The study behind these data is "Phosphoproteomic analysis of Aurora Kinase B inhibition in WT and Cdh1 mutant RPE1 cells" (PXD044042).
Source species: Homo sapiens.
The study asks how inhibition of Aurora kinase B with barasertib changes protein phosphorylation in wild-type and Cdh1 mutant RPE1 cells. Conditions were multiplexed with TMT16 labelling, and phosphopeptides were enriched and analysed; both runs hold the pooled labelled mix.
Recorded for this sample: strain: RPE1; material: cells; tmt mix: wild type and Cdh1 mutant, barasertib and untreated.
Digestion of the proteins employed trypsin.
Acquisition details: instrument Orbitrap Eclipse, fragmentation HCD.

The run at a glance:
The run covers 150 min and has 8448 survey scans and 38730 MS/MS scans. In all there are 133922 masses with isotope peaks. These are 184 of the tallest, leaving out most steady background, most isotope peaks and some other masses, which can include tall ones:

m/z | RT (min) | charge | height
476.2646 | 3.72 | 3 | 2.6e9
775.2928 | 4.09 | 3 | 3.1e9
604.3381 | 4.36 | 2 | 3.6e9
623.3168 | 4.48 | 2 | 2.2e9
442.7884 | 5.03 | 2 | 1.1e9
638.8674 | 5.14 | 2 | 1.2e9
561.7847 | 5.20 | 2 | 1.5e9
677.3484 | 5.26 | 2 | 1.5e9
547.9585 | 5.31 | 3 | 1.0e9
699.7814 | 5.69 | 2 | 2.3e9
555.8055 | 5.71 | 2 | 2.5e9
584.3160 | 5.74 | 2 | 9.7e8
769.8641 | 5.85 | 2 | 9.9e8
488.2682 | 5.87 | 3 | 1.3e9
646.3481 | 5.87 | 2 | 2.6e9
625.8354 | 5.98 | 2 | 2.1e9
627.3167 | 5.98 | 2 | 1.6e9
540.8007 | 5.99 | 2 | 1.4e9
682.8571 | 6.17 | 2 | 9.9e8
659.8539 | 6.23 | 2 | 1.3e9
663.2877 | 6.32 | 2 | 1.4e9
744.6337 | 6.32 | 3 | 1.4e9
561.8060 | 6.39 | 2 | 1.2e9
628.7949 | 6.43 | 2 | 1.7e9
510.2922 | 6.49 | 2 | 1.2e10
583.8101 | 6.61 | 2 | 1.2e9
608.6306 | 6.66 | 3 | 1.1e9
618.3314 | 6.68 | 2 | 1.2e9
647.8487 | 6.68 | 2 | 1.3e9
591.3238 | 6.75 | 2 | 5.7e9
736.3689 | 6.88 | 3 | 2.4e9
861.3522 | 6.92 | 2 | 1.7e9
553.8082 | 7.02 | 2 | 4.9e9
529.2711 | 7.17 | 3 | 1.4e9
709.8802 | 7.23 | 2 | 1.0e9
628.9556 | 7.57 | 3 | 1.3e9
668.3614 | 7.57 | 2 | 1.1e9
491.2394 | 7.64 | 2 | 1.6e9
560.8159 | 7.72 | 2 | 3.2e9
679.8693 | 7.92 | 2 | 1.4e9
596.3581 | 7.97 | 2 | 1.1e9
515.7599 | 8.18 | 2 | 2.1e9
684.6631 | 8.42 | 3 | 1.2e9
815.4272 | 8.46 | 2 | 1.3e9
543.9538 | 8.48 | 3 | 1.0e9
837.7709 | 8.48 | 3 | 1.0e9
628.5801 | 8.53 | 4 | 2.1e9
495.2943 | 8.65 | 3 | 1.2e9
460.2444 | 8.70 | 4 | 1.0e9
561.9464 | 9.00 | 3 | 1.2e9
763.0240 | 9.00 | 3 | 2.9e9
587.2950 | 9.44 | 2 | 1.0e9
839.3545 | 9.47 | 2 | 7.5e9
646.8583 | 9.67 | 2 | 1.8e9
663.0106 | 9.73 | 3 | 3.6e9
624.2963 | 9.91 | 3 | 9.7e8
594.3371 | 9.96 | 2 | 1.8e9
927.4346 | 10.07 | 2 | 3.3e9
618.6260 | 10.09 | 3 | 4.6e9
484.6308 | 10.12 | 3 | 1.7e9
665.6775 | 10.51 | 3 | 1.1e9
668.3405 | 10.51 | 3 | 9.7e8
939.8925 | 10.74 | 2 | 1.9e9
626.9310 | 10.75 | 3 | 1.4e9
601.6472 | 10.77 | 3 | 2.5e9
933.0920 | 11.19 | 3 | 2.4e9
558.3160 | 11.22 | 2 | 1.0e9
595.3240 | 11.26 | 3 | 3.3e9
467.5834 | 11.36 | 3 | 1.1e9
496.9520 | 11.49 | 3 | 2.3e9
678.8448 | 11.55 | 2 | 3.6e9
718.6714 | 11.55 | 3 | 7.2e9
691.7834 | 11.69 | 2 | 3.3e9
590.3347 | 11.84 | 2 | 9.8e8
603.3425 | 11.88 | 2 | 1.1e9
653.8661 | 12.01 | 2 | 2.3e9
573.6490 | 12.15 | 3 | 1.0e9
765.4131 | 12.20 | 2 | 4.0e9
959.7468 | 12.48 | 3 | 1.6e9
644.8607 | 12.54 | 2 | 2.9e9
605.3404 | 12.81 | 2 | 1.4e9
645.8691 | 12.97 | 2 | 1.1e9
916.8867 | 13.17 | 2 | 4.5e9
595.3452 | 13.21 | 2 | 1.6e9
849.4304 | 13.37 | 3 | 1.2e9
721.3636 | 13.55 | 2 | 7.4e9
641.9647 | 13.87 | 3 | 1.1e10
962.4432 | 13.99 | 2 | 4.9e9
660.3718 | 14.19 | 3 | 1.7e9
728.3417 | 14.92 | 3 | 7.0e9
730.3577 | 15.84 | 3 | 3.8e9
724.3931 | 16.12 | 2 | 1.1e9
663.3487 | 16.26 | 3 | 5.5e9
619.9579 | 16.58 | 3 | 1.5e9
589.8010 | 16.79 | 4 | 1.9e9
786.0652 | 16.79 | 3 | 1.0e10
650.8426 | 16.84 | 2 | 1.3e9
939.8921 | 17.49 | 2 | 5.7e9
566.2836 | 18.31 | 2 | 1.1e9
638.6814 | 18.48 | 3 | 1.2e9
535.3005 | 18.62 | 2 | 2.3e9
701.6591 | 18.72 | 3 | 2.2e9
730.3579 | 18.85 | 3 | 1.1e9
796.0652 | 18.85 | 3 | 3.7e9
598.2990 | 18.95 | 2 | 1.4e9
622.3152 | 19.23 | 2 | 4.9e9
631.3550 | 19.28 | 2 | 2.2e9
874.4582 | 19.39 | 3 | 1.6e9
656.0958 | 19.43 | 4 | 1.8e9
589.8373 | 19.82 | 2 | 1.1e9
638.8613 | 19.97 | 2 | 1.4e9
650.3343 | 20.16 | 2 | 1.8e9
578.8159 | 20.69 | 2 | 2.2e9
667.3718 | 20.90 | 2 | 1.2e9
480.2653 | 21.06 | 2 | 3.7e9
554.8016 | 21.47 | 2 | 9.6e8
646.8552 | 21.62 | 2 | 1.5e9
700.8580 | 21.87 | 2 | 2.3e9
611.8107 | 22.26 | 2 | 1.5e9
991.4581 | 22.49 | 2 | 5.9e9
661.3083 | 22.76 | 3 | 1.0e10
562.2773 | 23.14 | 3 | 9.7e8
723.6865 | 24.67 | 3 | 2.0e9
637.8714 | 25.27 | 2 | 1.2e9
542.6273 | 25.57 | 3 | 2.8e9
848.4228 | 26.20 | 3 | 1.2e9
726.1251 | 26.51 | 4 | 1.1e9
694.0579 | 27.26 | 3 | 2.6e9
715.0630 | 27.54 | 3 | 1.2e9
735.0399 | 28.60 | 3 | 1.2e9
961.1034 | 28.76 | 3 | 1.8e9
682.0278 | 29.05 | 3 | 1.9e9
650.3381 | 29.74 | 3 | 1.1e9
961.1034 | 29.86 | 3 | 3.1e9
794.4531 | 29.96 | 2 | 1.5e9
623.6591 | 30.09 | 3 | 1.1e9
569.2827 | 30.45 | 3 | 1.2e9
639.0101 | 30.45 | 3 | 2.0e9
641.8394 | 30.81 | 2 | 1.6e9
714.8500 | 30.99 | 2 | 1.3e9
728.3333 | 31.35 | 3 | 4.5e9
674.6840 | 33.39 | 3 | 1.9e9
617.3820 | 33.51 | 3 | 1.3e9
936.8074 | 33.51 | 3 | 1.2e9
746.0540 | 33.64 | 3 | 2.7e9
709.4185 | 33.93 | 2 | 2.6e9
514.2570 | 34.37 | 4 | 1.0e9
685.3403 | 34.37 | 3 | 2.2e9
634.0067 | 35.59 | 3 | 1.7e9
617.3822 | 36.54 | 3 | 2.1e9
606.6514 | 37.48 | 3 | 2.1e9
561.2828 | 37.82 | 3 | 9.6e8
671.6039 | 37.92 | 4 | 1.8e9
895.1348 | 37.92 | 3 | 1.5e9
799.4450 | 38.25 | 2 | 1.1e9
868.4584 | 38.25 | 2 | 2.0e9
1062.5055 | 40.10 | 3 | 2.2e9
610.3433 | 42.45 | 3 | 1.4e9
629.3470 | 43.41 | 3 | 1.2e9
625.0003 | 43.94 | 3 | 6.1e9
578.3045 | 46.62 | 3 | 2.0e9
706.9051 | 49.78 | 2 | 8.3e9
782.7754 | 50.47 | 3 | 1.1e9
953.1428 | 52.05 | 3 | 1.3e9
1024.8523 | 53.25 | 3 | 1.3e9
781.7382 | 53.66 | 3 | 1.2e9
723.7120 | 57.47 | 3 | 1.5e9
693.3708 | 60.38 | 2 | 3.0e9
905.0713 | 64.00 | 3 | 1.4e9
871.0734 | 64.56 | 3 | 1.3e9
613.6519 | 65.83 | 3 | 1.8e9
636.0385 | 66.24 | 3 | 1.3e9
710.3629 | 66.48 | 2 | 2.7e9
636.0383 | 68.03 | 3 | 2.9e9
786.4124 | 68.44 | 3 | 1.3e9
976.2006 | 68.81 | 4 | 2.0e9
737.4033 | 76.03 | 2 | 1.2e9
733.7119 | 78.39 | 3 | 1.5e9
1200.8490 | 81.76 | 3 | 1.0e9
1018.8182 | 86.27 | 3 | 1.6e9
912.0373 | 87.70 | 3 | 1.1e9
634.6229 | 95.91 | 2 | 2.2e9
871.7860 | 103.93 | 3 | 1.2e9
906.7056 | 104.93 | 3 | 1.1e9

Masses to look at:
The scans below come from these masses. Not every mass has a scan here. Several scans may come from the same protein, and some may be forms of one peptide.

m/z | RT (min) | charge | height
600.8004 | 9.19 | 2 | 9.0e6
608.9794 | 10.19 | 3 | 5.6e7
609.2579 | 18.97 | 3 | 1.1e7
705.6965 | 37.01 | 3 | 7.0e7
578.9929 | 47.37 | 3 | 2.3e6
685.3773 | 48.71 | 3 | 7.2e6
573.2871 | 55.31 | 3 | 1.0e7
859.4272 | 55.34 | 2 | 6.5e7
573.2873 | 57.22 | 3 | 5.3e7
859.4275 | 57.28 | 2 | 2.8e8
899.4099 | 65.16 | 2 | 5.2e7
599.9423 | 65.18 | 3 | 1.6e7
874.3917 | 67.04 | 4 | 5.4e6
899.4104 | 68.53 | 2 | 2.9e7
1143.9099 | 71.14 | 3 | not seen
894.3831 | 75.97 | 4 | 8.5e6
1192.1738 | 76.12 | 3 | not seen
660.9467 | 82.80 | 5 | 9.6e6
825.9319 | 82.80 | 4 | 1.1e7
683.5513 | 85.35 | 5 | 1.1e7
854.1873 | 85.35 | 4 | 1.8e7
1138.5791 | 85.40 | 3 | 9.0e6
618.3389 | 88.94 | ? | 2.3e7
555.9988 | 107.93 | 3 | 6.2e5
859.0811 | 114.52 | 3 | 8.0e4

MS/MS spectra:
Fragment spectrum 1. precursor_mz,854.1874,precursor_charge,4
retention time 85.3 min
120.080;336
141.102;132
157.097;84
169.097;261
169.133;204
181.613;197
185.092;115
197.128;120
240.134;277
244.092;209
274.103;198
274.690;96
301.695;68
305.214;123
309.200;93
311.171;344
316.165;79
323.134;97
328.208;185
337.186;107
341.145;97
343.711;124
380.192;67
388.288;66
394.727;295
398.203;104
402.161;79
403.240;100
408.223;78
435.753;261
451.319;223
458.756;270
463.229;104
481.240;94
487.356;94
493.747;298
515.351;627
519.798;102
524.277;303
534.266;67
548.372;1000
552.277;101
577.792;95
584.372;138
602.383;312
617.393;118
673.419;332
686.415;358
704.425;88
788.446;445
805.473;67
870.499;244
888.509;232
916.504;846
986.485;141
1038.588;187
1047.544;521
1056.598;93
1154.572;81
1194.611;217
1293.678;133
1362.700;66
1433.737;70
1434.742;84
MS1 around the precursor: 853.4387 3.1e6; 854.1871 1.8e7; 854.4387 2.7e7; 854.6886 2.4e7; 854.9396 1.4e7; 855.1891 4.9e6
Peak assignments: 451.319 [y1], 548.372 [y2], 274.690 [y2(2+)], 986.485 [y6], 493.747 [y6(2+)], 1154.572 [y8], 577.792 [y8(2+)], 515.351 [b2], 602.383 [b3], 673.419 [b4], 788.446 [b5], 916.504 [b6], 1047.544 [b7], 1194.611 [b8], 1293.678 [b9], 617.393 [y3-H3PO4], 309.200 [y3-H3PO4(2+)], 704.425 [y4-H3PO4], 888.509 [y6-H3PO4], 1056.598 [y8-H3PO4], 584.372 [b3-H2O], 1362.700 [b10-H2O], 1433.737 [b11-H2O], 487.356 [a2], 141.102 [int AP-CO], 157.097 [int PS-CO], 169.097 [int AP], 169.133 [int PV-CO], 185.092 [int PS], 197.128 [int PV], 240.134 [int APA], 244.092 [int DQ], 274.103 [int SAD], 311.171 [int PVN], 337.186 [int PAAP], 398.203 [int PVNS], 402.161 [int SADQ], 408.223 [int PAAPA], 120.080 [F immonium], 305.214 [intact tag], 1434.742 [b11-H2O M+1]
Top candidate: (tmtpro)-PISADQMFVSAPVNSTAPAAPAPSSS(ph)PK(tmtpro)
Conf.: high
Alternatives: -
Source protein: Zinc finger protein 592 (ZNF592, Q92610)

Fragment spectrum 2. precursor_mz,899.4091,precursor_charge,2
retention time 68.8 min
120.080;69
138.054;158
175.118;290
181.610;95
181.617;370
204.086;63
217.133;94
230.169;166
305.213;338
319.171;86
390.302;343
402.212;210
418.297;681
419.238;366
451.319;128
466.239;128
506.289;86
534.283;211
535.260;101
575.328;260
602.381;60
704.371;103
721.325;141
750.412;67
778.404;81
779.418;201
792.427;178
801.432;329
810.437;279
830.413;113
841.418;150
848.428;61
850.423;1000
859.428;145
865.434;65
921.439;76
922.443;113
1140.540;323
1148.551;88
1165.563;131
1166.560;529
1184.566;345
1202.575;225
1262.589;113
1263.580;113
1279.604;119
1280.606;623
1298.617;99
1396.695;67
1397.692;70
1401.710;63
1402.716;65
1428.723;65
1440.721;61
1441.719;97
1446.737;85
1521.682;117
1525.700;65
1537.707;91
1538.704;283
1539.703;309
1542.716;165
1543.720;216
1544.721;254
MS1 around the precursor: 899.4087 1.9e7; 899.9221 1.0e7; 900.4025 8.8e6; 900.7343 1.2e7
Peak assignments: 175.118 [y1], 419.238 [y3], 575.328 [y5], 704.371 [y6], 848.428 [y8], 418.297 [b1], 602.381 [b3], 402.212 [y3-NH3], 830.413 [y8-H2O], 390.302 [a1], 850.423 [precursor-H3PO4(2+)], 120.080 [F immonium], 305.213 [intact tag]
Top candidate: (tmtpro)-LPST(ph)S(ph)GSEGVPFR
Conf.: low
Alternatives: (tmtpro)-LPSTS(ph)GS(ph)EGVPFR - very low; (tmtpro)-LPST(ph)SGS(ph)EGVPFR - very low; (tmtpro)-LPS(ph)TS(ph)GSEGVPFR - very low
The site of the modification is ambiguous.
Source protein: Ephrin type-A receptor 2 (EPHA2, P29317)

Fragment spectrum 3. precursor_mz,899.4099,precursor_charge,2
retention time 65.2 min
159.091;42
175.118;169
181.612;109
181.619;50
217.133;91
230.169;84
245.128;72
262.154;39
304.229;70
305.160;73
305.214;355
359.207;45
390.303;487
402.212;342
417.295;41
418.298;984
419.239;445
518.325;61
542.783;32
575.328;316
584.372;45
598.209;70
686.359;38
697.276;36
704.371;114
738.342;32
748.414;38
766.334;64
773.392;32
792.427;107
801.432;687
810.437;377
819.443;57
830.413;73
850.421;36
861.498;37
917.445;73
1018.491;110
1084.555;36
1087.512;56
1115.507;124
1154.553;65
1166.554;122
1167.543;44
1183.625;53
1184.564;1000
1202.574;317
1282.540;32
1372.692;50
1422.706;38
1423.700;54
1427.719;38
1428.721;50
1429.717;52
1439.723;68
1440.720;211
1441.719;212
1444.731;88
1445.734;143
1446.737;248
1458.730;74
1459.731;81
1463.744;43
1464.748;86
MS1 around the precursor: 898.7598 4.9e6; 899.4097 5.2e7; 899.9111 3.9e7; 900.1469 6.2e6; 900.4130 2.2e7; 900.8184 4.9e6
Peak assignments: 175.118 [y1], 419.239 [y3], 575.328 [y5], 704.371 [y6], 418.298 [b1], 305.160 [y2-NH3], 402.212 [y3-NH3], 686.359 [y6-H2O], 773.392 [y7-H3PO4], 830.413 [y8-H3PO4], 917.445 [y9-H3PO4], 1018.491 [y10-H3PO4], 1282.540 [y12-H3PO4], 584.372 [b3-H3PO4], 390.303 [a1], 850.421 [precursor-H3PO4(2+)], 305.214 [intact tag]
Top candidate: (tmtpro)-LPS(ph)TSGS(ph)EGVPFR
Conf.: fairly high
Alternatives: (tmtpro)-LPS(ph)TS(ph)GSEGVPFR - very low
The site of the modification is ambiguous.
Source protein: Ephrin type-A receptor 2 (EPHA2, P29317)

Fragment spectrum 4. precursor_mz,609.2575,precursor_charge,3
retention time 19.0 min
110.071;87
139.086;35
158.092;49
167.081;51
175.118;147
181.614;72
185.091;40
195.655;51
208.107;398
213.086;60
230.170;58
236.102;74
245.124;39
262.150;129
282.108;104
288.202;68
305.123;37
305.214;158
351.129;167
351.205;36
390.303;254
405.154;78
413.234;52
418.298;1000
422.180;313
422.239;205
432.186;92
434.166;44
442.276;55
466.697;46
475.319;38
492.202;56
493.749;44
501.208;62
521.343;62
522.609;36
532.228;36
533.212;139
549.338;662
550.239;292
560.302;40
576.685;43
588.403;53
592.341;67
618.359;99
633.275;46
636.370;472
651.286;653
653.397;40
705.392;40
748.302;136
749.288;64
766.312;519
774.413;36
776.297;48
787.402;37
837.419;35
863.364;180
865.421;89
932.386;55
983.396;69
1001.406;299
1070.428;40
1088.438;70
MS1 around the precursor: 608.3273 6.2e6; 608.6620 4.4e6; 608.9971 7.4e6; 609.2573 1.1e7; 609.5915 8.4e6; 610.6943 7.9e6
Peak assignments: 175.118 [y1], 262.150 [y2], 422.180 [y3], 550.239 [y4], 651.286 [y5], 766.312 [y6], 863.364 [y7], 432.186 [y7(2+)], 418.298 [b1], 549.338 [b2], 636.370 [b3], 158.092 [y1-NH3], 245.124 [y2-NH3], 405.154 [y3-NH3], 532.228 [y4-H2O], 533.212 [y4-NH3], 633.275 [y5-H2O], 748.302 [y6-H2O], 749.288 [y6-NH3], 932.386 [y8-H3PO4], 466.697 [y8-H3PO4(2+)], 618.359 [b3-H2O], 865.421 [b5-H3PO4], 390.303 [a1], 521.343 [a2], 185.091 [int PD-CO], 213.086 [int PD], 305.214 [intact tag]
Top candidate: (tmtpro)-IMSC(cam)S(ph)PDTQC(cam)SR
Conf.: high
Alternatives: -
Source protein: (E3-independent) E2 ubiquitin-conjugating enzyme (UBE2O, Q9C0C9)

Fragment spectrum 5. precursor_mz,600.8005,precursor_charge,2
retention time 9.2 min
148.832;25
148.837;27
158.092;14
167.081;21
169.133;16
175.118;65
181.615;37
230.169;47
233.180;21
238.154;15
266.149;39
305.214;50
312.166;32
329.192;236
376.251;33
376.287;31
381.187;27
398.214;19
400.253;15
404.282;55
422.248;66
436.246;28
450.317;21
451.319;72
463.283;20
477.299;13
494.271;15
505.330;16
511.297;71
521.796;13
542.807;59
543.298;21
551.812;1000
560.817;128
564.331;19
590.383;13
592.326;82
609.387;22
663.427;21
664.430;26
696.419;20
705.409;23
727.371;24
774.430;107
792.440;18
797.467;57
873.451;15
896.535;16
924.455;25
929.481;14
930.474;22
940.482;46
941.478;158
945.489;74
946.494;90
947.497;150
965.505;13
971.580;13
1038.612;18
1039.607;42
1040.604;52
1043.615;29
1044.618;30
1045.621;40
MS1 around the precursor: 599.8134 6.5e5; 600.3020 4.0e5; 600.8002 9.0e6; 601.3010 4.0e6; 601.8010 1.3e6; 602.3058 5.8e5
Peak assignments: 175.118 [y1], 329.192 [y3], 376.251 [b1], 463.283 [b2], 592.326 [b3], 705.409 [b4], 158.092 [y1-NH3], 312.166 [y3-NH3], 398.214 [y4-H3PO4], 511.297 [y5-H3PO4], 727.371 [y7-H3PO4], 774.430 [b5-H3PO4], 564.331 [a3], 551.812 [precursor-H3PO4(2+)], 305.214 [intact tag]
Top candidate: (tmtpro)-ASELS(ph)PGR
Conf.: high
Alternatives: -
Source protein: FAD synthase (FLAD1, Q8NFF5)

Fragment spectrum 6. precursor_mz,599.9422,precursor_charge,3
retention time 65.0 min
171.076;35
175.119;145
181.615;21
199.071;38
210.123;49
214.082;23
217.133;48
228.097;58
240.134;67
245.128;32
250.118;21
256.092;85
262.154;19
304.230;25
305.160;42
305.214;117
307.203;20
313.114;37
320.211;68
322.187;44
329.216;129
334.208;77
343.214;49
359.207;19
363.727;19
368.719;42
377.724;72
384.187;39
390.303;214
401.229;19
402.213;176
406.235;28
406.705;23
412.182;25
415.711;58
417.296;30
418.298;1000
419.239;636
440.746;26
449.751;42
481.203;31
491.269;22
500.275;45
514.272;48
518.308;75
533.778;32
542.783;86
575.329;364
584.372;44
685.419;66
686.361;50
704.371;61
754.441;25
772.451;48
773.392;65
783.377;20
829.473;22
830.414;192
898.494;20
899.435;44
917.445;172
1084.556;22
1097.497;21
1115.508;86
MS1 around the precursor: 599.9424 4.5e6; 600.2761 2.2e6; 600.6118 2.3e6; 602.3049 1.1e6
The same neutral mass as scan 3, at another charge and at about the same time. Shared peaks include that scan's b1, y1, y3, y5 and y6.
Peak assignments: 175.119 [y1], 322.187 [y2], 419.239 [y3], 210.123 [y3(2+)], 518.308 [y4], 575.329 [y5], 704.371 [y6], 418.298 [b1], 305.160 [y2-NH3], 401.229 [y3-H2O], 402.213 [y3-NH3], 686.361 [y6-H2O], 773.392 [y7-H3PO4], 830.414 [y8-H3PO4], 415.711 [y8-H3PO4(2+)], 917.445 [y9-H3PO4], 584.372 [b3-H3PO4], 685.419 [b4-H3PO4], 772.451 [b5-H3PO4], 829.473 [b6-H3PO4], 390.303 [a1], 217.133 [int PF-CO], 245.128 [int PF], 305.214 [intact tag]
Top candidate: (tmtpro)-LPS(ph)TSGS(ph)EGVPFR
Conf.: fairly high
Alternatives: (tmtpro)-LPST(ph)SGS(ph)EGVPFR - very low
The site of the modification is ambiguous.
Source protein: Ephrin type-A receptor 2 (EPHA2, P29317)

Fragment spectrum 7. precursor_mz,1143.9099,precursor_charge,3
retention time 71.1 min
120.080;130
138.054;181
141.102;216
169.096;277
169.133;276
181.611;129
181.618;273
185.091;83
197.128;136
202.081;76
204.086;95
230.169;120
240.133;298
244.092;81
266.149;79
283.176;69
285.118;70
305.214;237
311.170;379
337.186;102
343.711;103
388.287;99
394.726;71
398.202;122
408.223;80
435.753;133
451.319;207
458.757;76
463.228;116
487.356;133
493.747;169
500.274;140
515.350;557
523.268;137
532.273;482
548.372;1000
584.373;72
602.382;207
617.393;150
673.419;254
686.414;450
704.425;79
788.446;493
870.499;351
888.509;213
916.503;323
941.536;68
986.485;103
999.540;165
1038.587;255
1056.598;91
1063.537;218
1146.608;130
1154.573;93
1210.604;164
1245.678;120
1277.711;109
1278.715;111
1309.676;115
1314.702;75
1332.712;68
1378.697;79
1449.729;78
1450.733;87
Relative to scan 1, this peptide measures about 15.99 Da heavier. Recurring here: that scan's b4, b5, b6, y1, y2, y6, y6(2+) and y8. Moved by the same mass: that scan's b7 to 1063.537, b8 to 1210.604, b9 to 1309.676.
Peak assignments: 451.319 [y1], 548.372 [y2], 986.485 [y6], 493.747 [y6(2+)], 1154.573 [y8], 515.350 [b2], 602.382 [b3], 673.419 [b4], 788.446 [b5], 916.503 [b6], 1063.537 [b7], 1210.604 [b8], 1309.676 [b9], 617.393 [y3-H3PO4], 704.425 [y4-H3PO4], 888.509 [y6-H3PO4], 1056.598 [y8-H3PO4], 584.373 [b3-H2O], 999.540 [b7-CH4SO], 1146.608 [b8-CH4SO], 1245.678 [b9-CH4SO], 1332.712 [b10-CH4SO], 1378.697 [b10-H2O], 1449.729 [b11-H2O], 487.356 [a2], 141.102 [int AP-CO], 169.096 [int AP], 169.133 [int PV-CO], 185.091 [int PS], 197.128 [int PV], 202.081 [int NS], 240.133 [int APA], 244.092 [int DQ], 266.149 [int PAP], 311.170 [int PVN], 337.186 [int PAAP], 398.202 [int PVNS], 408.223 [int PAAPA], 120.080 [F immonium], 305.214 [intact tag], 1450.733 [b11-H2O M+1]
Top candidate: (tmtpro)-PISADQM(ox)FVSAPVNSTAPAAPAPSSS(ph)PK(tmtpro)
Conf.: fairly high
Alternatives: -
Source protein: Zinc finger protein 592 (ZNF592, Q92610)

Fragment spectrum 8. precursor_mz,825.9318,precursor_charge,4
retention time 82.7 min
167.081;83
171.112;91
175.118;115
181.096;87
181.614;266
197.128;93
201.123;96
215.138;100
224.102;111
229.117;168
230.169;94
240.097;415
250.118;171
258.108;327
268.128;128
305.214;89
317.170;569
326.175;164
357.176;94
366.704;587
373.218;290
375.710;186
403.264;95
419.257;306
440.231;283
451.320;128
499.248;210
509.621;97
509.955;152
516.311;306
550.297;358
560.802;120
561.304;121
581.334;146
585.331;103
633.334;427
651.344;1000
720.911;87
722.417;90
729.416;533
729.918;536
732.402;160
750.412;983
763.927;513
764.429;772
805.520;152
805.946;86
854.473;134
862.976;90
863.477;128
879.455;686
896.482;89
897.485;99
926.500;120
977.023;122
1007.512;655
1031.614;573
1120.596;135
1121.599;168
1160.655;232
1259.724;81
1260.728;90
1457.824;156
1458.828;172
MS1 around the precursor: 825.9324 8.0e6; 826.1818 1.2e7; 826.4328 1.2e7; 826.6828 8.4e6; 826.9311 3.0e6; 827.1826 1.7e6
Peak assignments: 175.118 [y1], 373.218 [y3], 805.520 [y4], 403.264 [y4(2+)], 1031.614 [y6], 516.311 [y6(2+)], 1160.655 [y7], 1259.724 [y8], 1457.824 [y10], 729.416 [y10(2+)], 419.257 [b1], 550.297 [b2], 651.344 [b3], 750.412 [b4], 879.455 [b5], 1007.512 [b6], 1120.596 [b7], 763.927 [y11-H3PO4(2+)], 862.976 [y13-H3PO4(2+)], 633.334 [b3-H2O], 732.402 [b4-H2O], 722.417 [a4], 197.128 [int LT-H2O], 201.123 [int TV], 215.138 [int LT], 229.117 [int VE], 240.097 [int EQ-H2O], 258.108 [int EQ], 357.176 [int VEQ], 305.214 [intact tag], 729.918 [y10(2+) M+1], 764.429 [y11-H3PO4(2+) M+1], 863.477 [y13-H3PO4(2+) M+1], 1121.599 [b7 M+1], 1260.728 [y8 M+1], 1458.828 [y10 M+1]
Top candidate: (tmtpro)-NMTVEQLLTGSPTS(ph)PTVEPEK(tmtpro)PTR
Conf.: fairly high
Alternatives: -
Source protein: (E3-independent) E2 ubiquitin-conjugating enzyme (UBE2O, Q9C0C9)

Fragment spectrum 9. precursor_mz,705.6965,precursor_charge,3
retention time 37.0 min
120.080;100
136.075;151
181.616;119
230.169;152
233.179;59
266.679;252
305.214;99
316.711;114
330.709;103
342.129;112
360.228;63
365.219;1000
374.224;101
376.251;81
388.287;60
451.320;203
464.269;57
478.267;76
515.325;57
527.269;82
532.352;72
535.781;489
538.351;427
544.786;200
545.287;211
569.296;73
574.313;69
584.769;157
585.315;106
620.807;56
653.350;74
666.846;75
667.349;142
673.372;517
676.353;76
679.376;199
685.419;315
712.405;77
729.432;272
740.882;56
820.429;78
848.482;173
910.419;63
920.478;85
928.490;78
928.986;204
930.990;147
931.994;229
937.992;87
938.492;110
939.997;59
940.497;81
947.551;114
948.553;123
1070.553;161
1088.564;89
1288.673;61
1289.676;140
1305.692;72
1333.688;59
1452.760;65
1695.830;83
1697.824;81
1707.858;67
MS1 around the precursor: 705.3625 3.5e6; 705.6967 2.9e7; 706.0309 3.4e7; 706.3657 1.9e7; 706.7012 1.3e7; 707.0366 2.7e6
Peak assignments: 451.320 [y1], 538.351 [y2], 685.419 [y3], 848.482 [y4], 947.551 [y5], 1288.673 [y8], 376.251 [b1], 532.352 [b2], 266.679 [b2(2+)], 330.709 [b3(2+)], 584.769 [b7(2+)], 515.325 [b2-NH3], 729.432 [b4-H3PO4], 365.219 [b4-H3PO4(2+)], 478.267 [b6-H3PO4(2+)], 1070.553 [b7-H3PO4], 535.781 [b7-H3PO4(2+)], 585.315 [b8-H3PO4(2+)], 666.846 [b9-H3PO4(2+)], 342.129 [int PED], 120.080 [F immonium], 136.075 [Y immonium], 305.214 [intact tag], 948.553 [y5 M+1]
Top candidate: (tmtpro)-ARQS(ph)PEDVYFSK(tmtpro)
Conf.: high
Alternatives: -
Source protein: Ephrin type-A receptor 2 (EPHA2, P29317)

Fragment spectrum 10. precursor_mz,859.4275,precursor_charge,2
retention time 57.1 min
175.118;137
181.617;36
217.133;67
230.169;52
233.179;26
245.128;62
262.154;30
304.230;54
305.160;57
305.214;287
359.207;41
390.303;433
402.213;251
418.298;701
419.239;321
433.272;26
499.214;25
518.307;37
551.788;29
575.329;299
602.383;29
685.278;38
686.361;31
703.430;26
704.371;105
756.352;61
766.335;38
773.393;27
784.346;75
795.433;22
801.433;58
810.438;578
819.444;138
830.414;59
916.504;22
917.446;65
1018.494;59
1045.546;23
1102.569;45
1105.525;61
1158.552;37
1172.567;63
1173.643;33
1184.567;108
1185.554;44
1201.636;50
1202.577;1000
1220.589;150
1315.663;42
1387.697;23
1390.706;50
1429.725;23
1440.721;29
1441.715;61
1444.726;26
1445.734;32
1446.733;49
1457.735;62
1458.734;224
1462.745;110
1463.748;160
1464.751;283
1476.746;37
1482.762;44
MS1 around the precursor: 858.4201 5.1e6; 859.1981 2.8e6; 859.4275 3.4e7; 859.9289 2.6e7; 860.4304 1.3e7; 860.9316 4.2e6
Against scan 6, this peptide measures about 79.96 Da lighter. Recurring here: that scan's b1, y1, y3, y4, y5 and y6.
Peak assignments: 175.118 [y1], 419.239 [y3], 518.307 [y4], 575.329 [y5], 704.371 [y6], 418.298 [b1], 602.383 [b3], 703.430 [b4], 305.160 [y2-NH3], 402.213 [y3-NH3], 686.361 [y6-H2O], 773.393 [y7-H3PO4], 830.414 [y8-H3PO4], 917.446 [y9-H3PO4], 499.214 [y9-H2O(2+)], 1018.494 [y10-H3PO4], 1105.525 [y11-H3PO4], 1202.577 [y12-H3PO4], 916.504 [b7-H3PO4], 1045.546 [b8-H3PO4], 1102.569 [b9-H3PO4], 1201.636 [b10-H3PO4], 390.303 [a1], 810.438 [precursor-H3PO4(2+)], 217.133 [int PF-CO], 245.128 [int PF], 305.214 [intact tag]
Top candidate: (tmtpro)-LPSTSGS(ph)EGVPFR
Conf.: fairly high
Alternatives: (tmtpro)-LPSTS(ph)GSEGVPFR - very low
The site of the modification is ambiguous.
Source protein: Ephrin type-A receptor 2 (EPHA2, P29317)

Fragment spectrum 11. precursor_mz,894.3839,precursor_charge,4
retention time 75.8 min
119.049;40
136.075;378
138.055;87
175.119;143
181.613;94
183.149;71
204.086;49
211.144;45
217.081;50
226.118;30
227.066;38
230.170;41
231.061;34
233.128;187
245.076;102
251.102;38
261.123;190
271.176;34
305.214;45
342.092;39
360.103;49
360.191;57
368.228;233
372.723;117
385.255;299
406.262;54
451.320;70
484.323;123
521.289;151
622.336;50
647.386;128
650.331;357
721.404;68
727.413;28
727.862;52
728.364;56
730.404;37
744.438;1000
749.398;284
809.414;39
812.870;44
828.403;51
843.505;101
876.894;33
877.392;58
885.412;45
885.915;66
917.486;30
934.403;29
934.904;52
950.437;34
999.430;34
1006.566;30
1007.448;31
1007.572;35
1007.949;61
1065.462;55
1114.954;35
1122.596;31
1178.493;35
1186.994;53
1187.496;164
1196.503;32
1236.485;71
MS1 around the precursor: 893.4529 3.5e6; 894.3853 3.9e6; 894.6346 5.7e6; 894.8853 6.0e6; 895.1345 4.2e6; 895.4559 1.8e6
Peak assignments: 175.119 [y1], 385.255 [y3], 484.323 [y4], 647.386 [y5], 744.438 [y6], 372.723 [y6(2+)], 843.505 [y7], 1006.566 [y8], 406.262 [b1], 521.289 [b2], 650.331 [b3], 749.398 [b4], 917.486 [b6], 271.176 [y2-NH3], 368.228 [y3-NH3], 727.413 [y6-NH3], 876.894 [b14-H3PO4(2+)], 934.403 [b15-H3PO4(2+)], 622.336 [a3], 721.404 [a4], 183.149 [int PL-CO], 211.144 [int PL], 217.081 [int DE-CO], 226.118 [int PAG], 227.066 [int DE-H2O], 231.061 [int DD], 233.128 [int PY-CO], 245.076 [int DE], 261.123 [int PY], 342.092 [int DED-H2O], 360.103 [int DED], 360.191 [int YVP], 136.075 [Y immonium], 305.214 [intact tag], 877.392 [b14-H3PO4(2+) M+1], 934.904 [b15-H3PO4(2+) M+1], 1007.572 [y8 M+1]
Top candidate: (tmtpro)-TDEVPAGGS(ph)RS(ph)EAEDEDDEDYVPYVPLR
Conf.: high
Alternatives: -
Source protein: Probable ATP-dependent RNA helicase DDX41 (DDX41, Q9UJV9)

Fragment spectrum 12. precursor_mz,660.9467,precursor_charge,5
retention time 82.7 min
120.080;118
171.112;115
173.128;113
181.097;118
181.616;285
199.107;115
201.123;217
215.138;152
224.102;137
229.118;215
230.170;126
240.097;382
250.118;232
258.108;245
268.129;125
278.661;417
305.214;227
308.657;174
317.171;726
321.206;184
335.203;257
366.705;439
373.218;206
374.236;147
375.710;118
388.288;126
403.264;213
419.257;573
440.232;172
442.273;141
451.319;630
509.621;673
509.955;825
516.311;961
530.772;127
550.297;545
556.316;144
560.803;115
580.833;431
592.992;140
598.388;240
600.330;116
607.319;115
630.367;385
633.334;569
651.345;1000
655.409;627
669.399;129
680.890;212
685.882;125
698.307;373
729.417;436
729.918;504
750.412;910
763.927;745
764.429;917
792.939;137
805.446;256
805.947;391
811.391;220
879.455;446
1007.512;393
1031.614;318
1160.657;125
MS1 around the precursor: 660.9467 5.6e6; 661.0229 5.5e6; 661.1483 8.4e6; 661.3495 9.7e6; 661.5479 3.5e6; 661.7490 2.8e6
Same neutral mass as scan 8, in a different charge state and at about the same time. Recurring here: scan 8's b5, b6, y3, y4(2+), y6, y6(2+), y7 and y10(2+).
Peak assignments: 373.218 [y3], 403.264 [y4(2+)], 1031.614 [y6], 516.311 [y6(2+)], 1160.657 [y7], 580.833 [y7(2+)], 630.367 [y8(2+)], 680.890 [y9(2+)], 729.417 [y10(2+)], 419.257 [b1], 550.297 [b2], 651.345 [b3], 750.412 [b4], 879.455 [b5], 1007.512 [b6], 763.927 [y11-H3PO4(2+)], 633.334 [b3-H2O], 171.112 [int PT-CO], 173.128 [int TV-CO], 181.097 [int PT-H2O], 199.107 [int PT], 201.123 [int TV], 215.138 [int LT], 229.118 [int VE], 240.097 [int EQ-H2O], 258.108 [int EQ], 305.214 [intact tag], 729.918 [y10(2+) M+1], 764.429 [y11-H3PO4(2+) M+1]
Top candidate: (tmtpro)-NMTVEQLLTGSPTS(ph)PTVEPEK(tmtpro)PTR
Conf.: fairly high
Alternatives: (tmtpro)-NMTVEQLLTGS(ph)PTSPTVEPEK(tmtpro)PTR - very low
The site of the modification is ambiguous.
Source protein: (E3-independent) E2 ubiquitin-conjugating enzyme (UBE2O, Q9C0C9)

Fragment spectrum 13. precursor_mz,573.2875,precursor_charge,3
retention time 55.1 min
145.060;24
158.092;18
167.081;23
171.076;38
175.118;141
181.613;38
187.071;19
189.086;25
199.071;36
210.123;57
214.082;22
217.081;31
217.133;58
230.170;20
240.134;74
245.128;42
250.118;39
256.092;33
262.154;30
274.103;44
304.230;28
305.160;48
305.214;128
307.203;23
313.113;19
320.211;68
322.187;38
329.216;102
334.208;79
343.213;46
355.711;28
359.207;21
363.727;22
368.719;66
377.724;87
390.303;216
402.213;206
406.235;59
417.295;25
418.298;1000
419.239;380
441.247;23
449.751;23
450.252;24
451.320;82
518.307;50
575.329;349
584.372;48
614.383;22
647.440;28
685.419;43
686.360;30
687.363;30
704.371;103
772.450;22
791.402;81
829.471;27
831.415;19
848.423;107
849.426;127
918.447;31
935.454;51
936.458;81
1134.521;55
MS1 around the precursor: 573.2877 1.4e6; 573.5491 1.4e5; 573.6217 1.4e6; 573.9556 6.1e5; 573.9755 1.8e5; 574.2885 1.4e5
Same neutral mass as scan 10, in a different charge state, but 2 min earlier. A modification may sit on another residue here, which would move the fragments between the two sites. Shared peaks include that scan's b1, y1, y3, y4, y5 and y6.
Peak assignments: 175.118 [y1], 322.187 [y2], 419.239 [y3], 210.123 [y3(2+)], 518.307 [y4], 575.329 [y5], 704.371 [y6], 791.402 [y7], 848.423 [y8], 935.454 [y9], 418.298 [b1], 158.092 [y1-NH3], 305.160 [y2-NH3], 402.213 [y3-NH3], 686.360 [y6-H2O], 584.372 [b3-H3PO4], 685.419 [b4-H3PO4], 772.450 [b5-H3PO4], 829.471 [b6-H3PO4], 390.303 [a1], 145.060 [int SG], 171.076 [int TS-H2O], 187.071 [int EG], 189.086 [int TS], 199.071 [int SE-H2O], 217.081 [int SE], 217.133 [int PF-CO], 245.128 [int PF], 256.092 [int GSE-H2O], 274.103 [int GSE], 305.214 [intact tag]
Top candidate: (tmtpro)-LPS(ph)TSGSEGVPFR
Conf.: medium
Alternatives: (tmtpro)-LPST(ph)SGSEGVPFR - very low
The site of the modification is ambiguous.
Source protein: Ephrin type-A receptor 2 (EPHA2, P29317)

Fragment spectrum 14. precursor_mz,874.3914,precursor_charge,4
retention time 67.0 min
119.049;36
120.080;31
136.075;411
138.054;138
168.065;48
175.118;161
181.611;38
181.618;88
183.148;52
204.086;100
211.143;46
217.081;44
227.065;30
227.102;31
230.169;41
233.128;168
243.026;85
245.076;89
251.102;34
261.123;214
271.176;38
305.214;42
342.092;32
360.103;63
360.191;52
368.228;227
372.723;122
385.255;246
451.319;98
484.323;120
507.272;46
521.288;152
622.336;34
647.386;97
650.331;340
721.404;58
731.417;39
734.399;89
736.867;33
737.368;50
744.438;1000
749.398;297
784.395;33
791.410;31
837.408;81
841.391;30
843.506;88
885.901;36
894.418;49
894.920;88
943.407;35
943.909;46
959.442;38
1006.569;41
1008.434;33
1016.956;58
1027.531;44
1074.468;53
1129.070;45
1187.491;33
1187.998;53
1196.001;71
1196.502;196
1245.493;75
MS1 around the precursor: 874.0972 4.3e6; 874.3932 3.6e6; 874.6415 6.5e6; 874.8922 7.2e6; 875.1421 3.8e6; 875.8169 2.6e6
Relative to scan 11, this peptide measures about 79.97 Da lighter. Shared peaks include that scan's y1, y3, y4, y5, y6, y6(2+), y7 and y8.
Peak assignments: 175.118 [y1], 385.255 [y3], 484.323 [y4], 647.386 [y5], 744.438 [y6], 372.723 [y6(2+)], 843.506 [y7], 1006.569 [y8], 521.288 [b2], 650.331 [b3], 749.398 [b4], 885.901 [b14(2+)], 943.407 [b15(2+)], 271.176 [y2-NH3], 368.228 [y3-NH3], 736.867 [b12-H3PO4(2+)], 894.418 [b15-H3PO4(2+)], 1196.001 [b20-H3PO4(2+)], 622.336 [a3], 721.404 [a4], 183.148 [int PL-CO], 211.143 [int PL], 217.081 [int SE], 227.065 [int DE-H2O], 233.128 [int PY-CO], 245.076 [int DE], 261.123 [int PY], 342.092 [int DED-H2O], 360.103 [int DED], 360.191 [int YVP], 136.075 [Y immonium], 305.214 [intact tag], 737.368 [b12-H3PO4(2+) M+1], 894.920 [b15-H3PO4(2+) M+1], 943.909 [b15(2+) M+1], 1196.502 [b20-H3PO4(2+) M+1]
Top candidate: (tmtpro)-TDEVPAGGS(ph)RSEAEDEDDEDYVPYVPLR
Conf.: low
Alternatives: (tmtpro)-TDEVPAGGSRS(ph)EAEDEDDEDYVPYVPLR - low
The site of the modification is ambiguous.
Source protein: Probable ATP-dependent RNA helicase DDX41 (DDX41, Q9UJV9)

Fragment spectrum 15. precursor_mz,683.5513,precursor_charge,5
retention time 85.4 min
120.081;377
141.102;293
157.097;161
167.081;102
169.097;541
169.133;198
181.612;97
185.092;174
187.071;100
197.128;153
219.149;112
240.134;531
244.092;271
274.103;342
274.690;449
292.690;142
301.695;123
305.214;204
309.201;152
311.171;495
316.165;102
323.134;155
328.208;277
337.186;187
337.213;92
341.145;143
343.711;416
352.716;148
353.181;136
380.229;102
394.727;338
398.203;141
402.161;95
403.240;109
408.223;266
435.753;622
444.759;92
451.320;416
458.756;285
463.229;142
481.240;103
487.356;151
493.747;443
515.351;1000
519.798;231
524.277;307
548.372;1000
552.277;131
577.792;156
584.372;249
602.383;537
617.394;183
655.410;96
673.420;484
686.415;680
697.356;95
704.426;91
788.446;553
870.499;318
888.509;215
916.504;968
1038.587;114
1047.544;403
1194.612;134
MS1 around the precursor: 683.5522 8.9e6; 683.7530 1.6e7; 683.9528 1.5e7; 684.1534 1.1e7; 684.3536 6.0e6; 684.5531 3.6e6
The same neutral mass as scan 1, at another charge and at about the same time. Recurring here: that scan's b6, b7, b8, y1, y2, y2(2+), y6(2+) and y8(2+).
Peak assignments: 451.320 [y1], 548.372 [y2], 274.690 [y2(2+)], 493.747 [y6(2+)], 577.792 [y8(2+)], 697.356 [y11(2+)], 515.351 [b2], 602.383 [b3], 673.420 [b4], 788.446 [b5], 916.504 [b6], 1047.544 [b7], 1194.612 [b8], 617.394 [y3-H3PO4], 309.201 [y3-H3PO4(2+)], 704.426 [y4-H3PO4], 352.716 [y4-H3PO4(2+)], 888.509 [y6-H3PO4], 444.759 [y6-H3PO4(2+)], 584.372 [b3-H2O], 655.410 [b4-H2O], 487.356 [a2], 141.102 [int AP-CO], 157.097 [int PS-CO], 167.081 [int PS-H2O], 169.097 [int AP], 169.133 [int PV-CO], 185.092 [int PS], 187.071 [int AD], 197.128 [int PV], 240.134 [int APA], 244.092 [int DQ], 274.103 [int SAD], 311.171 [int PVN], 337.186 [int PAAP], 353.181 [int PAPS], 398.203 [int PVNS], 402.161 [int SADQ], 408.223 [int PAAPA], 120.081 [F immonium], 305.214 [intact tag]
Top candidate: (tmtpro)-PISADQMFVSAPVNSTAPAAPAPSSS(ph)PK(tmtpro)
Conf.: high
Alternatives: -
Source protein: Zinc finger protein 592 (ZNF592, Q92610)

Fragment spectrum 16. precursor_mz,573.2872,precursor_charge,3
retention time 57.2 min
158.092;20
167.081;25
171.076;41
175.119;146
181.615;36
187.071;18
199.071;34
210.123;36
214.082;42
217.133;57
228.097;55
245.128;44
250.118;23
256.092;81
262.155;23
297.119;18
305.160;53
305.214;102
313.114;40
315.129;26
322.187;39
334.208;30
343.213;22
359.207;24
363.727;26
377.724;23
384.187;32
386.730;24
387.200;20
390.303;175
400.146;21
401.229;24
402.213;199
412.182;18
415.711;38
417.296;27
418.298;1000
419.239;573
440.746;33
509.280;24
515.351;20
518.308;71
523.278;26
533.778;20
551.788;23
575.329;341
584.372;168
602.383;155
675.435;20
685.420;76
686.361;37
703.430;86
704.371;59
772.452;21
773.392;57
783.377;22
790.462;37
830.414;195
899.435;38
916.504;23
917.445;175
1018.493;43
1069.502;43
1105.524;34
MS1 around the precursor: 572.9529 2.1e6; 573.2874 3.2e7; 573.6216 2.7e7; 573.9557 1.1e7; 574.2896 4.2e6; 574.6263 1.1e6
The same neutral mass as scan 10, in a different charge state and at about the same time. The peaks in common include scan 10's b1, b3, b4, y1, y3, y4, y5 and y6.
Peak assignments: 175.119 [y1], 322.187 [y2], 419.239 [y3], 210.123 [y3(2+)], 518.308 [y4], 575.329 [y5], 704.371 [y6], 418.298 [b1], 515.351 [b2], 602.383 [b3], 703.430 [b4], 790.462 [b5], 158.092 [y1-NH3], 305.160 [y2-NH3], 401.229 [y3-H2O], 402.213 [y3-NH3], 686.361 [y6-H2O], 773.392 [y7-H3PO4], 387.200 [y7-H3PO4(2+)], 830.414 [y8-H3PO4], 415.711 [y8-H3PO4(2+)], 917.445 [y9-H3PO4], 1018.493 [y10-H3PO4], 1105.524 [y11-H3PO4], 584.372 [b3-H2O], 685.420 [b4-H2O], 772.452 [b5-H2O], 916.504 [b7-H3PO4], 390.303 [a1], 675.435 [a4], 187.071 [int EG], 217.133 [int PF-CO], 245.128 [int PF], 305.214 [intact tag]
Top candidate: (tmtpro)-LPSTSGS(ph)EGVPFR
Conf.: high
Alternatives: -
Source protein: Ephrin type-A receptor 2 (EPHA2, P29317)

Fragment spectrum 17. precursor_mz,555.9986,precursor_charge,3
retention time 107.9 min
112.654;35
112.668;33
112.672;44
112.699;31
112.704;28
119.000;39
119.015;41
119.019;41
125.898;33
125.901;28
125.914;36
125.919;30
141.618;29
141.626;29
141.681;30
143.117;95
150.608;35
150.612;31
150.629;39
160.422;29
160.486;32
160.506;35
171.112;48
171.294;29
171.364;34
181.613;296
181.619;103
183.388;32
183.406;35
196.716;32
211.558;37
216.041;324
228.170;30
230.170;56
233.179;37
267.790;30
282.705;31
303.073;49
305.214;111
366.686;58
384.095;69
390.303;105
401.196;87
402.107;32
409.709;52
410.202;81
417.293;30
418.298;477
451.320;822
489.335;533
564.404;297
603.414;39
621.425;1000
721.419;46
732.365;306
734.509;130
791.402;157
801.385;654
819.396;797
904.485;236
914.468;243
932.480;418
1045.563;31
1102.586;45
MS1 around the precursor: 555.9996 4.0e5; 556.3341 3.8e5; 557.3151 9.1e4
Peak assignments: 451.320 [y1], 564.404 [y2], 282.705 [y2(2+)], 621.425 [y3], 734.509 [y4], 418.298 [b1], 489.335 [b2], 732.365 [b3], 819.396 [b4], 932.480 [b5], 1045.563 [b6], 1102.586 [b7], 603.414 [y3-H2O], 801.385 [b4-H2O], 914.468 [b5-H2O], 390.303 [a1], 791.402 [a4], 904.485 [a5], 143.117 [int LG-CO], 171.112 [int LG], 384.095 [int AY(ph)S-H2O], 402.107 [int AY(ph)S], 216.041 [Y(ph) immonium], 305.214 [intact tag]
Top candidate: (tmtpro)-IAY(ph)SLLGLK(tmtpro)
Conf.: high
Alternatives: -
Source protein: Ephrin type-A receptor 2 (EPHA2, P29317)

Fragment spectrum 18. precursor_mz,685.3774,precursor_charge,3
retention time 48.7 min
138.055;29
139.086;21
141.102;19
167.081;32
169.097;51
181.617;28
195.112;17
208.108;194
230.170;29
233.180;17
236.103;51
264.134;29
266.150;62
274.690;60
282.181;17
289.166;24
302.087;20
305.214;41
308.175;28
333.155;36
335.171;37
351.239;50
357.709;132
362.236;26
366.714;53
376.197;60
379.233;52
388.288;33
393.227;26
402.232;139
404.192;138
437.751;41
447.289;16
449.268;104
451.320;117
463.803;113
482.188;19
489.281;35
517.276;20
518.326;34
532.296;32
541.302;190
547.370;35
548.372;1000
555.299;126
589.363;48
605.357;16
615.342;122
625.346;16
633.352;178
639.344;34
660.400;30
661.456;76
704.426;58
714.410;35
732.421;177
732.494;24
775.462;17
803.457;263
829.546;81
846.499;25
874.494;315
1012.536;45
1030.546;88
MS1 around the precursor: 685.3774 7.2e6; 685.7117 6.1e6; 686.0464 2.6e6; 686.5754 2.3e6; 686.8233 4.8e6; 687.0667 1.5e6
Peak assignments: 451.320 [y1], 548.372 [y2], 274.690 [y2(2+)], 661.456 [y3], 732.494 [y4], 829.546 [y5], 463.803 [y6(2+)], 362.236 [b1], 449.268 [b2], 633.352 [b4], 732.421 [b5], 803.457 [b6], 874.494 [b7], 615.342 [b4-H2O], 714.410 [b5-H2O], 1030.546 [b9-H3PO4], 518.326 [a3], 605.357 [a4], 704.426 [a5], 775.462 [a6], 846.499 [a7], 141.102 [int PA-CO], 169.097 [int PA], 195.112 [int PP], 266.150 [int PPA], 282.181 [int PAI], 379.233 [int PPAI], 305.214 [intact tag]
Top candidate: (tmtpro)-GSPSVAASS(ph)PPAIPK(tmtpro)
Conf.: fairly high
Alternatives: (tmtpro)-GSPSVAAS(ph)SPPAIPK(tmtpro) - very low
The site of the modification is ambiguous.
Source protein: Zinc finger protein 592 (ZNF592, Q92610)

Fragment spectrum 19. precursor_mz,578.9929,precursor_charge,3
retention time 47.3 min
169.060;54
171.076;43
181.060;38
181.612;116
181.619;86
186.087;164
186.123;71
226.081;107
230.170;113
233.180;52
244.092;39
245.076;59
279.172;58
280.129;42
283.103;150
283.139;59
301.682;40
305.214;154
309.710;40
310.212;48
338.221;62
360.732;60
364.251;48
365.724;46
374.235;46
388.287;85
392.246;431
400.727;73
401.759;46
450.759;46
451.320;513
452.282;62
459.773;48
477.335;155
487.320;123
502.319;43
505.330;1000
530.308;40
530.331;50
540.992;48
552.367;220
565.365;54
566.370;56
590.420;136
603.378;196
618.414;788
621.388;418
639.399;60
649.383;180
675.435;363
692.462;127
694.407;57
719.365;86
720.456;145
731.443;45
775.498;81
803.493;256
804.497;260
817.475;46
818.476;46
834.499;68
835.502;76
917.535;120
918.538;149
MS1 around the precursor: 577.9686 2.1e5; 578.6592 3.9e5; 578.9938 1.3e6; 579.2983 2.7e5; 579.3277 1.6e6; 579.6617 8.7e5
Peak assignments: 451.320 [y1], 552.367 [y2], 719.365 [y3], 392.246 [b1], 505.330 [b2], 618.414 [b3], 675.435 [b4], 803.493 [b5], 917.535 [b6], 621.388 [y3-H3PO4], 720.456 [y4-H3PO4], 360.732 [y4-H3PO4(2+)], 834.499 [y5-H3PO4], 487.320 [b2-H2O], 364.251 [a1], 477.335 [a2], 590.420 [a3], 775.498 [a5], 186.087 [int GQ], 305.214 [intact tag], 804.497 [b5 M+1]
Top candidate: (tmtpro)-SLLGQNVS(ph)TK(tmtpro)
Conf.: high
Alternatives: -
Source protein: Trafficking protein particle complex subunit 9 (TRAPPC9, Q96Q05)

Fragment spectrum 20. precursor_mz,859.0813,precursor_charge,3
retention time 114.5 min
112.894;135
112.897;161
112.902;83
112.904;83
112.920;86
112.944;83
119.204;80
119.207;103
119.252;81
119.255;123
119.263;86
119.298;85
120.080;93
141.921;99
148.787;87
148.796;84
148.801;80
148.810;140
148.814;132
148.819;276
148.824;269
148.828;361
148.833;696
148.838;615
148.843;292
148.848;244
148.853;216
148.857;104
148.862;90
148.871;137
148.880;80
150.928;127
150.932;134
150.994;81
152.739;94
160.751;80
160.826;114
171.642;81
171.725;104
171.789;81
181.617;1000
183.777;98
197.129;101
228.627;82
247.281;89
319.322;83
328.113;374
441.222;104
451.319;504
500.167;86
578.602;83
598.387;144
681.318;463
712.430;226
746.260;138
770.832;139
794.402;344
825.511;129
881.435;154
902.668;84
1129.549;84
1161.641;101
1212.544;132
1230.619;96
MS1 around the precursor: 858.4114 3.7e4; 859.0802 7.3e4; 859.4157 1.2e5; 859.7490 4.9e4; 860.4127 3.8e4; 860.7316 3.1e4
Peak assignments: 451.319 [y1], 598.387 [y2], 712.430 [y3], 825.511 [y4], 681.318 [b3], 794.402 [b4], 881.435 [b5], 1212.544 [b8-H3PO4], 120.080 [F immonium]
Top candidate: (tmtpro)-TC(cam)DISFS(ph)DPDDLLNFK(tmtpro)
Conf.: high
Alternatives: -
Source protein: NEDD8-conjugating enzyme Ubc12 (UBE2M, P61081)

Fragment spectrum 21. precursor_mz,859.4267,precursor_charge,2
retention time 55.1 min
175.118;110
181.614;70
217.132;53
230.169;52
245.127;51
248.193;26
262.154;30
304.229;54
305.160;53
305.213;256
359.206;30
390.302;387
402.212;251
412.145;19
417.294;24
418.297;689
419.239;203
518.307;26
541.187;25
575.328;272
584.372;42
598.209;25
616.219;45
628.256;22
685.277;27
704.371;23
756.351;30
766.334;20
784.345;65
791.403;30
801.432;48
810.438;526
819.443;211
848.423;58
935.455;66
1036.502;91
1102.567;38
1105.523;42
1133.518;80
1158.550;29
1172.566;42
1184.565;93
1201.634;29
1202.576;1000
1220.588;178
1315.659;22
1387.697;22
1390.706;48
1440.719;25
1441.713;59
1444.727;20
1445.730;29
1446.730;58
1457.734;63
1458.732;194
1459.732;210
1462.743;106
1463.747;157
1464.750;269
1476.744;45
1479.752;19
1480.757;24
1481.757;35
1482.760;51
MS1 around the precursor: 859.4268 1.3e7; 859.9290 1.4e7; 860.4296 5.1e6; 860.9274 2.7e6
The same neutral mass as scan 16, at another charge, but 2 min earlier. A modification may sit on another residue here, which would move the fragments between the two sites. Recurring here: scan 16's b1, y1, y3, y4, y5 and y6.
Peak assignments: 175.118 [y1], 419.239 [y3], 518.307 [y4], 575.328 [y5], 704.371 [y6], 791.403 [y7], 848.423 [y8], 935.455 [y9], 1036.502 [y10], 418.297 [b1], 305.160 [y2-NH3], 402.212 [y3-NH3], 1105.523 [y11-H3PO4], 1202.576 [y12-H3PO4], 584.372 [b3-H3PO4], 1102.567 [b9-H3PO4], 1201.634 [b10-H3PO4], 390.302 [a1], 810.438 [precursor-H3PO4(2+)], 217.132 [int PF-CO], 245.127 [int PF], 305.213 [intact tag]
Top candidate: (tmtpro)-LPS(ph)TSGSEGVPFR
Conf.: high
Alternatives: -
Source protein: Ephrin type-A receptor 2 (EPHA2, P29317)

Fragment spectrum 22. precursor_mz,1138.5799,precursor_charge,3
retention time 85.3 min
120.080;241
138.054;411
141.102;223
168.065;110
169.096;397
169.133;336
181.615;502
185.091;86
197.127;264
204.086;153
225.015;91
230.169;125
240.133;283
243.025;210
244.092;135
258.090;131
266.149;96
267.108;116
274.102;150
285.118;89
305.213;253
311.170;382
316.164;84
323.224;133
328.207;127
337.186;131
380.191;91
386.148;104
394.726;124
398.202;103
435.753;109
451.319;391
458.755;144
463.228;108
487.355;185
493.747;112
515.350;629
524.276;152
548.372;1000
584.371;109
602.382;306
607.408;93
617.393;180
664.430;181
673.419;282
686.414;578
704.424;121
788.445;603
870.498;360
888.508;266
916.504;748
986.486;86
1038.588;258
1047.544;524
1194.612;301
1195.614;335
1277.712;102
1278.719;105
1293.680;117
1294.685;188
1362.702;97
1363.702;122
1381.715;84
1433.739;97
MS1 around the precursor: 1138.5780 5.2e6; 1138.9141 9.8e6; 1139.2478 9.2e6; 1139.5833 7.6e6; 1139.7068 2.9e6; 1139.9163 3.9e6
The same neutral mass as scan 15, in a different charge state and at about the same time. The peaks in common include scan 15's b4, b5, b6, b7, b8, y1, y2 and y6(2+).
Peak assignments: 451.319 [y1], 548.372 [y2], 986.486 [y6], 493.747 [y6(2+)], 515.350 [b2], 602.382 [b3], 673.419 [b4], 788.445 [b5], 916.504 [b6], 1047.544 [b7], 1194.612 [b8], 1293.680 [b9], 617.393 [y3-H3PO4], 704.424 [y4-H3PO4], 888.508 [y6-H3PO4], 584.371 [b3-H2O], 1362.702 [b10-H2O], 1433.739 [b11-H2O], 487.355 [a2], 141.102 [int AP-CO], 169.096 [int AP], 169.133 [int PV-CO], 185.091 [int PS], 197.127 [int PV], 240.133 [int APA], 244.092 [int DQ], 266.149 [int PAP], 274.102 [int SAD], 311.170 [int PVN], 337.186 [int PAAP], 398.202 [int PVNS], 120.080 [F immonium], 305.213 [intact tag], 1195.614 [b8 M+1], 1363.702 [b10-H2O M+1]
Top candidate: (tmtpro)-PISADQMFVSAPVNSTAPAAPAPSSS(ph)PK(tmtpro)
Conf.: fairly high
Alternatives: -
Source protein: Zinc finger protein 592 (ZNF592, Q92610)

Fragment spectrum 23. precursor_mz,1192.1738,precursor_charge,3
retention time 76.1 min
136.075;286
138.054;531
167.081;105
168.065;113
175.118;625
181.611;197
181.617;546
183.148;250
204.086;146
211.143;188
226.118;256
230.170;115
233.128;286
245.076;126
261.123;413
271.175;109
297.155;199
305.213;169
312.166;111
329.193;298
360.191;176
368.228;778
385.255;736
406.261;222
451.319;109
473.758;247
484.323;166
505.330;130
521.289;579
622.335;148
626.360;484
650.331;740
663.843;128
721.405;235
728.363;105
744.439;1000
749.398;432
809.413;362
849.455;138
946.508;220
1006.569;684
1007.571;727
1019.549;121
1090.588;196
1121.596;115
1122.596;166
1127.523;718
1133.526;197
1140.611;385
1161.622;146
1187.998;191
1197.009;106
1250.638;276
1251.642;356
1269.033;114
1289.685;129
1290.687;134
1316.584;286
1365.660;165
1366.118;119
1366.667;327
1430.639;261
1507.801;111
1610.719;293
Same neutral mass as scan 11, in a different charge state and at about the same time. Shared peaks include that scan's b2, b3, b4, y1, y3, y4, y6 and y8.
Peak assignments: 175.118 [y1], 385.255 [y3], 484.323 [y4], 744.439 [y6], 1006.569 [y8], 1121.596 [y9], 1250.638 [y10], 1365.660 [y11], 406.261 [b1], 521.289 [b2], 650.331 [b3], 749.398 [b4], 271.175 [y2-NH3], 368.228 [y3-NH3], 622.335 [a3], 721.405 [a4], 226.118 [int PAG], 360.191 [int YVP], 136.075 [Y immonium], 305.213 [intact tag], 1007.571 [y8 M+1], 1251.642 [y10 M+1]
Top candidate: (tmtpro)-TDEVPAGGS(ph)RS(ph)EAEDEDDEDYVPYVPLR
Conf.: fairly high
Alternatives: -
Source protein: Probable ATP-dependent RNA helicase DDX41 (DDX41, Q9UJV9)

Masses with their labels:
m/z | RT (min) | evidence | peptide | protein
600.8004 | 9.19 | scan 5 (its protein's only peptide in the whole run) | (tmtpro)-ASELS(ph)PGR | FLAD1 (rests on one peptide)
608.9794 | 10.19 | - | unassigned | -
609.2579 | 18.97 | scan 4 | (tmtpro)-IMSC(cam)S(ph)PDTQC(cam)SR | UBE2O
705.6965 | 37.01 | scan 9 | (tmtpro)-ARQS(ph)PEDVYFSK(tmtpro) | EPHA2
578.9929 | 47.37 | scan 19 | (tmtpro)-SLLGQNVS(ph)TK(tmtpro) | TRAPPC9
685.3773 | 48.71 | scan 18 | (tmtpro)-GSPSVAASS(ph)PPAIPK(tmtpro) (site uncertain) | ZNF592
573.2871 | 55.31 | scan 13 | (tmtpro)-LPS(ph)TSGSEGVPFR (site uncertain) | EPHA2
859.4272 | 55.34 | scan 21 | (tmtpro)-LPS(ph)TSGSEGVPFR | EPHA2
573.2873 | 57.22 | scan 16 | (tmtpro)-LPSTSGS(ph)EGVPFR | EPHA2
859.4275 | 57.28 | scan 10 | (tmtpro)-LPSTSGS(ph)EGVPFR (site uncertain) | EPHA2
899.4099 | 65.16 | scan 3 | (tmtpro)-LPS(ph)TSGS(ph)EGVPFR (site uncertain) | EPHA2
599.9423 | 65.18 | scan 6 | (tmtpro)-LPS(ph)TSGS(ph)EGVPFR (site uncertain) | EPHA2
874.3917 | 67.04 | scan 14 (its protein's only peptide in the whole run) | (tmtpro)-TDEVPAGGS(ph)RSEAEDEDDEDYVPYVPLR (site uncertain) | DDX41 (rests on one peptide)
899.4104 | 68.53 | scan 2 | (tmtpro)-LPST(ph)S(ph)GSEGVPFR (site uncertain) | EPHA2
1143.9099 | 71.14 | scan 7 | (tmtpro)-PISADQM(ox)FVSAPVNSTAPAAPAPSSS(ph)PK(tmtpro) | ZNF592
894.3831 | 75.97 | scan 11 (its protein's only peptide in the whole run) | (tmtpro)-TDEVPAGGS(ph)RS(ph)EAEDEDDEDYVPYVPLR | DDX41 (rests on one peptide)
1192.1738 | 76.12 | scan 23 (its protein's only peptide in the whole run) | (tmtpro)-TDEVPAGGS(ph)RS(ph)EAEDEDDEDYVPYVPLR | DDX41 (rests on one peptide)
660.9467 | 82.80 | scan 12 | (tmtpro)-NMTVEQLLTGSPTS(ph)PTVEPEK(tmtpro)PTR (site uncertain) | UBE2O
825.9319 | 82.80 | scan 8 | (tmtpro)-NMTVEQLLTGSPTS(ph)PTVEPEK(tmtpro)PTR | UBE2O
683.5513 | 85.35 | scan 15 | (tmtpro)-PISADQMFVSAPVNSTAPAAPAPSSS(ph)PK(tmtpro) | ZNF592
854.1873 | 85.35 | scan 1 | (tmtpro)-PISADQMFVSAPVNSTAPAAPAPSSS(ph)PK(tmtpro) | ZNF592
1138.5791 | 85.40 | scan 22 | (tmtpro)-PISADQMFVSAPVNSTAPAAPAPSSS(ph)PK(tmtpro) | ZNF592
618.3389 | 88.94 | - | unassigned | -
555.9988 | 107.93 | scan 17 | (tmtpro)-IAY(ph)SLLGLK(tmtpro) | EPHA2
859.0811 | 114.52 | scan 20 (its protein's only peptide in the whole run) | (tmtpro)-TC(cam)DISFS(ph)DPDDLLNFK(tmtpro) | UBE2M (rests on one peptide)

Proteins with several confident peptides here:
- Scans 1, 7, 15, 18 and 22: 2 peptides of Zinc finger protein 592 (ZNF592, Q92610). These scans cover residues 360-374 and 655-682 of its 1267 residues.
- Scans 2, 3, 6, 9, 10, 13, 16, 17 and 21: 3 peptides of Ephrin type-A receptor 2 (EPHA2, P29317). These scans cover residues 567-578, 895-907 and 958-966 of its 976 residues.
- Scans 4, 8 and 12: 2 peptides of (E3-independent) E2 ubiquitin-conjugating enzyme (UBE2O, Q9C0C9). These scans cover residues 397-408 and 826-849 of its 1292 residues.